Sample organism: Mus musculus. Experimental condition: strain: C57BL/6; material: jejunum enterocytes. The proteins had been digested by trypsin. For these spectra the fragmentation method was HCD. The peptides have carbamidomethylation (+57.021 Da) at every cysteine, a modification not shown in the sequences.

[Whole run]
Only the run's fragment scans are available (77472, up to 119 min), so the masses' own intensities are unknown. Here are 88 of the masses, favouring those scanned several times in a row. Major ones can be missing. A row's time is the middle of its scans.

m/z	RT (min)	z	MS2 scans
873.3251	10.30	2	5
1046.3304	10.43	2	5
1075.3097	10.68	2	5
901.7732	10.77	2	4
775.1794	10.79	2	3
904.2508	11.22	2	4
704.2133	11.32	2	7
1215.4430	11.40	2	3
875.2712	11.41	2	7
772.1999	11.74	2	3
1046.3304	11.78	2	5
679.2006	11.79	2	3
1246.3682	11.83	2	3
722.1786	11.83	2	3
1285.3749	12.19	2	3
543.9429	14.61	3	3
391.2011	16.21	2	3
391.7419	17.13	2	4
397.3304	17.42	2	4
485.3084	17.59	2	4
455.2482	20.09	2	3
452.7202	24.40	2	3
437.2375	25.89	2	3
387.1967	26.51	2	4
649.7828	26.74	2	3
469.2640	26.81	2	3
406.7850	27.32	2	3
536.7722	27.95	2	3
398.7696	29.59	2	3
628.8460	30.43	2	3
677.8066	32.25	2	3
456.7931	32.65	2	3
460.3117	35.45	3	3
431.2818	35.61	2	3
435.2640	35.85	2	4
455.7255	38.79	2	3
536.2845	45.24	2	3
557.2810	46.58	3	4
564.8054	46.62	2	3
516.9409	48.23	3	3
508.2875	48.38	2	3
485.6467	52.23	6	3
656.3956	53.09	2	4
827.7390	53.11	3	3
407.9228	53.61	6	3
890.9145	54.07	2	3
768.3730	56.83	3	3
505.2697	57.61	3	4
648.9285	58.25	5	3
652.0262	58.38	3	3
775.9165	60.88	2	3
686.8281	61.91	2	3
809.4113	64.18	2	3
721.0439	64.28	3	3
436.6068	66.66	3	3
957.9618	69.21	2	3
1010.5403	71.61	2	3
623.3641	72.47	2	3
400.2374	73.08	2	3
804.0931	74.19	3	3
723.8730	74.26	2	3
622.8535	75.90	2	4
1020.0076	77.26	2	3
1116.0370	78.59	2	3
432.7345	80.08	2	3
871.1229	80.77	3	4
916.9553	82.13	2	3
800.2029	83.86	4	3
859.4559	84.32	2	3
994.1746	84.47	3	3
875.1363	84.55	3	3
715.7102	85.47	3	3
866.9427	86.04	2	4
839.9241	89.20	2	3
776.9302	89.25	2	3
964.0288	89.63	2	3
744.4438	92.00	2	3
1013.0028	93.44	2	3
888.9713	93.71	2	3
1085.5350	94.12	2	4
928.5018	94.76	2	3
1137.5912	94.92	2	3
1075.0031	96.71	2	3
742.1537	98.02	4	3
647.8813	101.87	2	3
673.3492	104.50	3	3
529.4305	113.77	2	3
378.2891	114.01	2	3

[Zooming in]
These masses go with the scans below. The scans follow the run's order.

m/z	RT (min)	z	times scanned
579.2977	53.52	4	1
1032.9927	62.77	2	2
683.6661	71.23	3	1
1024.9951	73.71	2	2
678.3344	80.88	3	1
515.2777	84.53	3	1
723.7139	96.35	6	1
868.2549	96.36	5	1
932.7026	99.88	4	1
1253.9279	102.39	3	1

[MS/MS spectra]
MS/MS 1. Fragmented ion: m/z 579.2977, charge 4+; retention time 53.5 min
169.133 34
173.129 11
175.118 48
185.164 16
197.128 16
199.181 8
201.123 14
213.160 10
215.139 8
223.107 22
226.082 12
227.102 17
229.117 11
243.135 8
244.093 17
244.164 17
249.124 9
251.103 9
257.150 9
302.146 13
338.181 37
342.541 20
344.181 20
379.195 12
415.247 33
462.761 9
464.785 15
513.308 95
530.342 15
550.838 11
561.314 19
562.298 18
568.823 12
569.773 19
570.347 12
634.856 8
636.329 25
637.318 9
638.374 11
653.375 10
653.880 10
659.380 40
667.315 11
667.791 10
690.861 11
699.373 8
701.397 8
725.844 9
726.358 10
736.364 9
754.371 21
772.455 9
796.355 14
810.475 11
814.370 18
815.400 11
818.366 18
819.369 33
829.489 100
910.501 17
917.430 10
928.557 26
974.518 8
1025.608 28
Proposed peptide: VKEFYSYENEPVGIENLKR
How sure: very strong
Labelled peaks: 169.13 [int PV-CO], 175.12 [y1], 197.13 [int PV], 215.14 [int IE-CO], 223.11 [int YS-CO], 226.08 [int EN-H2O], 227.10 [int EP], 243.14 [int IE], 244.09 [int EN], 251.10 [int YS], 342.54 [y9^3], 415.25 [y7^2], 464.79 [y8^2], 513.31 [y9^2], 530.34 [y4], 568.82 [y10-H2O^2], 634.86 [y11^2], 659.38 [y5], 690.86 [y12-NH3^2], 699.37 [y12^2], 736.36 [b6-H2O], 754.37 [b6], 829.49 [y7], 917.43 [b7], 928.56 [y8], 1025.61 [y9]

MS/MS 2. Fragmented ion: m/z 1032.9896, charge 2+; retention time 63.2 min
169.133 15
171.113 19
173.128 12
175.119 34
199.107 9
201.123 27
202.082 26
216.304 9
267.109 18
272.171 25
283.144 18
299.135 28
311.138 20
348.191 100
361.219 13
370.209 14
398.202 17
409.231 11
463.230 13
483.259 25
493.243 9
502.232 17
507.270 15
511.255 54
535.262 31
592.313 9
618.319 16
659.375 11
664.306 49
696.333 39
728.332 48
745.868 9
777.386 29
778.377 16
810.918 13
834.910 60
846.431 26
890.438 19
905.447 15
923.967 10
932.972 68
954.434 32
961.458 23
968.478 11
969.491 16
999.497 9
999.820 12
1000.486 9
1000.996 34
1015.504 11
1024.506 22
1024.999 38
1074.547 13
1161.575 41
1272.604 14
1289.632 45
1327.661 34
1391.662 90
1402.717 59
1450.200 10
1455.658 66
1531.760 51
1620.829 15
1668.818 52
Proposed peptide: SIFYVPEM(ox)KPSM(ox)FDVSR
How sure: strong
Labelled peaks: 173.13 [a2], 175.12 [y1], 201.12 [b2], 348.19 [b3], 361.22 [y3], 483.26 [a4], 493.24 [b4-H2O], 502.23 [int PEM(ox)K], 511.26 [b4], 592.31 [b5-H2O], 696.33 [y12-CH4SO^2], 728.33 [y12^2], 890.44 [y8-CH4SO], 954.43 [y8], 1001.00 [precursor-CH4SO^2], 1391.66 [y12-CH4SO], 1455.66 [y12]

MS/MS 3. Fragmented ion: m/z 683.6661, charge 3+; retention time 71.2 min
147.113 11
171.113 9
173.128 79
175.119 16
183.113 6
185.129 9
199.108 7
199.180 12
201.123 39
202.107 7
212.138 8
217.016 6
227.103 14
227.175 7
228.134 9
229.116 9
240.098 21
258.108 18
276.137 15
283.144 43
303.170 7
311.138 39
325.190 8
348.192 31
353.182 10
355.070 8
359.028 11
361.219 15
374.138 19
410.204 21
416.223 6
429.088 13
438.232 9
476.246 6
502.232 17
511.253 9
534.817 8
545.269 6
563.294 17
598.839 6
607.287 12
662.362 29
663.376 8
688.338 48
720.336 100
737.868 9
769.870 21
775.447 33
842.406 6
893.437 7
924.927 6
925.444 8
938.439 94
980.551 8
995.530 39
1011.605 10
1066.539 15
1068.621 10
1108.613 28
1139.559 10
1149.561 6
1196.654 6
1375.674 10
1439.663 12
Relative to scan 2, the neutral mass is about 15.99 Da lighter. Shared peaks include scan 2's b2, b3, b4, y1 and y3. Shifted by that mass, divided by the ion's charge: that scan's y8 to 938.44, y12 to 1439.66, y12^2 to 720.34.
Proposed peptide: SIFYVPEM(ox)KPSMFDVSR
How sure: very strong
Labelled peaks: 173.13 [a2], 175.12 [y1], 183.11 [b2-H2O], 199.11 [int PE-CO], 201.12 [b2], 227.10 [int PE], 276.14 [int M(ox)K], 283.14 [int FY-CO], 311.14 [int FY], 348.19 [b3], 361.22 [y3], 374.14 [int PEM(ox)], 410.20 [int FYV], 476.25 [y4], 502.23 [int PEM(ox)K], 511.25 [b4], 607.29 [y10^2], 688.34 [y12-CH4SO^2], 720.34 [y12^2], 737.87 [y13-CH4SO^2], 769.87 [y13^2], 938.44 [y8], 1066.54 [y9], 1375.67 [y12-CH4SO], 1439.66 [y12]

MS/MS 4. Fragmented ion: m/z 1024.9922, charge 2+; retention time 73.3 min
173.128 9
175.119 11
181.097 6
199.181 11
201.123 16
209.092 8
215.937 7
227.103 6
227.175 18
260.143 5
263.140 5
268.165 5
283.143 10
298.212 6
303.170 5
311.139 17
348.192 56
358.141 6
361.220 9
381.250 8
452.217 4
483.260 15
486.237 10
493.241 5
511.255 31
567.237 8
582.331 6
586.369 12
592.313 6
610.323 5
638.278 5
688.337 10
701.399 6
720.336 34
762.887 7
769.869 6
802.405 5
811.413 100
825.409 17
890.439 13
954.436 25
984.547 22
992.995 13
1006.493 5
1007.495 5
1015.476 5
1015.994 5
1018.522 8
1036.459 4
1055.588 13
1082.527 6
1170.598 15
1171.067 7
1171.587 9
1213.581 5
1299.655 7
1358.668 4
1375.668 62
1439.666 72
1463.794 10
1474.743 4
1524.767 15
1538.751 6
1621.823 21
Same neutral mass as scan 3, at another charge, but 2 min later. A modification may sit on another residue here, which would move the fragments between the two sites. Recurring here: that scan's b2, b3, b4, y1, y3, y12, y12^2 and y13^2.
Proposed peptide: SIFYVPEMKPSM(ox)FDVSR
How sure: very strong
Labelled peaks: 173.13 [a2], 175.12 [y1], 201.12 [b2], 348.19 [b3], 358.14 [int PEM], 361.22 [y3], 483.26 [a4], 486.24 [int PEMK], 493.24 [b4-H2O], 511.26 [b4], 582.33 [a5], 592.31 [b5-H2O], 610.32 [b5], 688.34 [y12-CH4SO^2], 720.34 [y12^2], 769.87 [y13^2], 890.44 [y8-CH4SO], 954.44 [y8], 993.00 [precursor-CH4SO^2], 1015.99 [precursor-H2O^2], 1082.53 [y9], 1213.58 [y10], 1375.67 [y12-CH4SO], 1439.67 [y12], 1474.74 [y13-CH4SO]

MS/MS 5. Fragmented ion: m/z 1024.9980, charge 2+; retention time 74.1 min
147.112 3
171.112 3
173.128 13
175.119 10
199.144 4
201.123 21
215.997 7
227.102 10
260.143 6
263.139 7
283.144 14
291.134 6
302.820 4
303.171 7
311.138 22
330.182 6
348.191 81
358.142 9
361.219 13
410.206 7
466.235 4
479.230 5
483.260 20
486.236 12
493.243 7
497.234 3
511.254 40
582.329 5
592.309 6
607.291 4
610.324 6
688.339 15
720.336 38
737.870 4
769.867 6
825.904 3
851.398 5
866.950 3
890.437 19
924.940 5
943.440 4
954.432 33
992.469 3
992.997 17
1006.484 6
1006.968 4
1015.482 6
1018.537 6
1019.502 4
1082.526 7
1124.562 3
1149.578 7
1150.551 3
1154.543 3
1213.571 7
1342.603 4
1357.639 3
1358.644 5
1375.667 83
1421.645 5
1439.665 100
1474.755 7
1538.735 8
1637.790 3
The same neutral mass as scan 3, in a different charge state, but 3 min later. A modification may sit on another residue here, which would move the fragments between the two sites. The peaks in common include scan 3's b3, b4, y1, y3, y10^2, y12, y12^2 and y13^2.
Proposed peptide: SIFYVPEMKPSM(ox)FDVSR
How sure: very strong
Labelled peaks: 173.13 [a2], 175.12 [y1], 201.12 [b2], 227.10 [int PE], 260.14 [int MK], 263.14 [int YV], 283.14 [int FY-CO], 311.14 [int FY], 330.18 [b3-H2O], 348.19 [b3], 358.14 [int PEM], 361.22 [y3], 410.21 [int FYV], 483.26 [a4], 486.24 [int PEMK], 493.24 [b4-H2O], 511.25 [b4], 582.33 [a5], 592.31 [b5-H2O], 607.29 [y10^2], 610.32 [b5], 688.34 [y12-CH4SO^2], 720.34 [y12^2], 737.87 [y13-CH4SO^2], 769.87 [y13^2], 851.40 [y14^2], 890.44 [y8-CH4SO], 924.94 [y15^2], 954.43 [y8], 993.00 [precursor-CH4SO^2], 1018.54 [y9-CH4SO], 1082.53 [y9], 1149.58 [y10-CH4SO], 1213.57 [y10], 1342.60 [y11], 1375.67 [y12-CH4SO], 1421.65 [y12-H2O], 1439.67 [y12], 1538.74 [y13], 1637.79 [y14-CH4SO]

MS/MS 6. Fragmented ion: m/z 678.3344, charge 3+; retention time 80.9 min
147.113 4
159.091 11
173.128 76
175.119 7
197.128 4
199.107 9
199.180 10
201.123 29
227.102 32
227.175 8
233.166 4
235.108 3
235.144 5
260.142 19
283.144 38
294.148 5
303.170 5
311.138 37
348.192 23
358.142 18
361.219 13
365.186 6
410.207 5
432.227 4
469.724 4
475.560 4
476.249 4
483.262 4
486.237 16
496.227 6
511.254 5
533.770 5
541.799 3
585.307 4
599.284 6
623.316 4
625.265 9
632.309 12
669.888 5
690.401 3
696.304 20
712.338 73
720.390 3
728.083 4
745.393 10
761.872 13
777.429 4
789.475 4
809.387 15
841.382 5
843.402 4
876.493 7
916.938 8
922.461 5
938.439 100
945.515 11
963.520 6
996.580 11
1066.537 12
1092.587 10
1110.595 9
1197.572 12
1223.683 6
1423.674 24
Compared with scan 4, the neutral mass is about 15.99 Da lighter. Shared peaks include scan 4's b2, b3, b4, y1 and y3. Moved by the same mass, divided by the ion's charge: that scan's y8 to 938.44, y9 to 1066.54, y10 to 1197.57, y12 to 1423.67, y12^2 to 712.34.
Proposed peptide: SIFYVPEMKPSMFDVSR
How sure: very strong
Labelled peaks: 173.13 [a2], 175.12 [y1], 197.13 [int VP], 199.11 [int PE-CO], 201.12 [b2], 227.10 [int PE], 260.14 [int MK], 283.14 [int FY-CO], 311.14 [int FY], 348.19 [b3], 358.14 [int PEM], 361.22 [y3], 410.21 [int FYV], 469.72 [y8^2], 476.25 [y4], 483.26 [a4], 486.24 [int PEMK], 511.25 [b4], 533.77 [y9^2], 623.32 [y5], 712.34 [y12^2], 761.87 [y13^2], 841.38 [y7], 843.40 [y14^2], 916.94 [y15^2], 938.44 [y8], 1066.54 [y9], 1197.57 [y10], 1423.67 [y12]
Another precursor seems to contribute: LLVEHQGVSFLLAEMAM(ox)K/3 at m/z 678.03, with 147.11 [y1], 227.18 [b2], 294.15 [y2], 365.19 [y3], 496.23 [y4], 625.27 [y5], 696.30 [y6], 777.43 [b7], 809.39 [y7], 876.49 [b8], 963.52 [b9], 1110.60 [b10], 1223.68 [b11]

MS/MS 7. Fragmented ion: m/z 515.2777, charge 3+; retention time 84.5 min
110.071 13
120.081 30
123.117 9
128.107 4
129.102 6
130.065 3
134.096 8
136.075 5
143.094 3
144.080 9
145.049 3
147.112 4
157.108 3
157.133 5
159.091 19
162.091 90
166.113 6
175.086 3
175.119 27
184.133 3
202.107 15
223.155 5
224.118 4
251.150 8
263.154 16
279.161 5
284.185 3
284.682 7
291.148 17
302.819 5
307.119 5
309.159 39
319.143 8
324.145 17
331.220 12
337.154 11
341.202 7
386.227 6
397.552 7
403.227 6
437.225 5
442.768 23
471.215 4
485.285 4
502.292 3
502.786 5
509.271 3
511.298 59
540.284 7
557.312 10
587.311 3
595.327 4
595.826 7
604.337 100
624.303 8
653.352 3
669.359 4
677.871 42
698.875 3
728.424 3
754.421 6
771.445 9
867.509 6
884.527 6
Proposed peptide: LTDTIAIREQGNGR
How sure: strong
Labelled peaks: 157.11 [y1-H2O], 175.12 [y1], 202.11 [y4^2], 442.77 [b8^2], 557.31 [y10^2], 728.42 [b7], 867.51 [b8-NH3], 884.53 [b8]

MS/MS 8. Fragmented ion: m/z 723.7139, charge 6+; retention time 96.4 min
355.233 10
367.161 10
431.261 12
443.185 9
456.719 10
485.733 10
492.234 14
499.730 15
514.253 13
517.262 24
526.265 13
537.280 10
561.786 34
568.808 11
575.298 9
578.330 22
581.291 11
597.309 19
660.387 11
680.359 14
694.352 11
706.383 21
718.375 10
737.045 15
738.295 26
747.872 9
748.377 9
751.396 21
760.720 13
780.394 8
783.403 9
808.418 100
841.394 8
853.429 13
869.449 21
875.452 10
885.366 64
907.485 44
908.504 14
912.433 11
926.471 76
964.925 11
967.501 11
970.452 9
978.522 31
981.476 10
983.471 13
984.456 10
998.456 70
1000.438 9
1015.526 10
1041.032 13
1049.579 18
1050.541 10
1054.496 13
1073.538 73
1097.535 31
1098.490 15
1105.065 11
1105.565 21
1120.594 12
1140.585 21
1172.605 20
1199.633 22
Proposed peptide: IIQFASGKEPQPGETVIYVAGAFDLFHIGHVDFLQEVHK
How sure: weak
Labelled peaks: 355.23 [b3], 694.35 [y17^3], 737.05 [y19^3], 760.72 [y20^3], 783.40 [b15-H2O^2], 853.43 [y14^2], 967.50 [y16^2], 1015.53 [y8], 1041.03 [y17^2], 1105.07 [y19^2], 1105.57 [y19^2 13C], 1120.59 [b22-NH3^2], 1140.59 [y20^2], 1199.63 [b11]
Another precursor seems to contribute: ADHGDEIFLVFGYQFGNIK/3 at m/z 724.03, with 431.26 [y4], 578.33 [y5], 706.38 [y6], 869.45 [y7], 926.47 [y8], 998.46 [b9], 1073.54 [y9], 1172.61 [y10]

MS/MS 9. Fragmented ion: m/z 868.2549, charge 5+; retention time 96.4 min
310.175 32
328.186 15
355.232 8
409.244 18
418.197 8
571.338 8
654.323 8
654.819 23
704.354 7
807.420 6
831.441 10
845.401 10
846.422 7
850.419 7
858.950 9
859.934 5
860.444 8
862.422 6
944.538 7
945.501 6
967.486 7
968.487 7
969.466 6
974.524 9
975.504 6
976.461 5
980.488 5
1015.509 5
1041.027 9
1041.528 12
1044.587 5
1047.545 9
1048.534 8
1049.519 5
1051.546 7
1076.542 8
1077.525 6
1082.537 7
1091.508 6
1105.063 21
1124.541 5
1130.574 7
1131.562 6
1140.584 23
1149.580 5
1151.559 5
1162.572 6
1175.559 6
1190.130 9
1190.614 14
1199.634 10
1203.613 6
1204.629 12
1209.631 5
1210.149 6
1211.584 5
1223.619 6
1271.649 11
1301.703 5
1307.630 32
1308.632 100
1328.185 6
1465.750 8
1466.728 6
Proposed peptide: IIQFASGKEPQPGETVIYVAGAFDLFHIGHVDFLQEVHK
How sure: strong
Labelled peaks: 355.23 [b3], 967.49 [y16^2], 974.52 [b9], 1015.51 [y8], 1041.03 [y17^2], 1041.53 [y17^2 13C], 1076.54 [y18^2], 1105.06 [y19^2], 1131.56 [y20-H2O^2], 1140.58 [y20^2], 1190.13 [y21^2], 1199.63 [b11], 1271.65 [y22^2], 1328.19 [y23^2], 1465.75 [b14-NH3]

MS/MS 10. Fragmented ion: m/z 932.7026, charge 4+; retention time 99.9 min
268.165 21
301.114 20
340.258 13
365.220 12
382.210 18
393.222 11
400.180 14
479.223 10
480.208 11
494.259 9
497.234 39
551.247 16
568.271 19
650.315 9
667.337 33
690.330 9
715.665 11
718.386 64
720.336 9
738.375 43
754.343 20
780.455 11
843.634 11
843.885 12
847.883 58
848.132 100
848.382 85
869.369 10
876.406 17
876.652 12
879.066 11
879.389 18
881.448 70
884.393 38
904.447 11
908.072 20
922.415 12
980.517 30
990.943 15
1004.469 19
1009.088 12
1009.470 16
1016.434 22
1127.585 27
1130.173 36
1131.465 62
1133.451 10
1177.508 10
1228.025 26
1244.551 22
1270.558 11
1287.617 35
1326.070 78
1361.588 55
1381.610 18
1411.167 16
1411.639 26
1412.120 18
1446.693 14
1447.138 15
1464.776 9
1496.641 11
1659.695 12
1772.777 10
Proposed peptide: ILIPGINDAVAPVTDEEHALYDHIDFDMEEFAK
How sure: very strong
Labelled peaks: 268.17 [int IPG], 301.11 [int NDA], 340.26 [b3], 365.22 [y3], 382.21 [int PGIN], 400.18 [int GIND], 494.26 [y4], 497.23 [int PGIND], 568.27 [int PGINDA], 754.34 [y6], 847.88 [y30^4], 848.13 [y30^4 13C], 848.38 [y30^4 13C2], 869.37 [y7], 884.39 [y22^3], 908.07 [y23^3], 922.42 [y15^2], 990.94 [y16^2], 1016.43 [y8], 1130.17 [y30^3], 1131.47 [y9], 1177.51 [y19^2], 1228.03 [y20^2], 1244.55 [y10], 1326.07 [y22^2], 1361.59 [y23^2], 1381.61 [y11], 1496.64 [y12], 1659.70 [y13], 1772.78 [y14]
Another precursor seems to contribute: YFAGNLASGGAAGATSLCFVYPLDFAR/3 at m/z 932.79, with 393.22 [y3], 718.39 [y6], 881.45 [y7], 980.52 [y8], 1009.47 [b11], 1127.59 [y9], 1287.62 [y10]

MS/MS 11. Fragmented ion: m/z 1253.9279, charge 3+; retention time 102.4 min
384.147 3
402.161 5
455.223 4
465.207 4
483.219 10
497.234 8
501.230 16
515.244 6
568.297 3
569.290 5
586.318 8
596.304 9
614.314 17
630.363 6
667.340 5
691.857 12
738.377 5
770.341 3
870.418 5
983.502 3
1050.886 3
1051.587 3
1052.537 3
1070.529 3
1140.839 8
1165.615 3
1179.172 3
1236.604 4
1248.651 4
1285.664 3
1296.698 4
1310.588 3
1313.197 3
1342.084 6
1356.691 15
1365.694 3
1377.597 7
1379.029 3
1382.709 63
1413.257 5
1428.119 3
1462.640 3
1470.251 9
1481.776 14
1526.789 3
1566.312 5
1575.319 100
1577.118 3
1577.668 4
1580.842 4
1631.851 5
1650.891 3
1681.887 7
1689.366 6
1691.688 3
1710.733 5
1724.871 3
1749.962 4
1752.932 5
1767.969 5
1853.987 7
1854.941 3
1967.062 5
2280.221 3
Proposed peptide: unknown

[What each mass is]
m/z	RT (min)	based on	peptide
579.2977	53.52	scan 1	VKEFYSYENEPVGIENLKR
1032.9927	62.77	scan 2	SIFYVPEM(ox)KPSM(ox)FDVSR
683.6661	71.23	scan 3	SIFYVPEM(ox)KPSMFDVSR
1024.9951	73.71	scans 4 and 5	SIFYVPEMKPSM(ox)FDVSR
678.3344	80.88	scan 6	SIFYVPEMKPSMFDVSR
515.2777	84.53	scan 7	LTDTIAIREQGNGR
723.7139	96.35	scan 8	IIQFASGKEPQPGETVIYVAGAFDLFHIGHVDFLQEVHK (uncertain)
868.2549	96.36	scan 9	IIQFASGKEPQPGETVIYVAGAFDLFHIGHVDFLQEVHK
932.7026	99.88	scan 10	ILIPGINDAVAPVTDEEHALYDHIDFDMEEFAK
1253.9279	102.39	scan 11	not assigned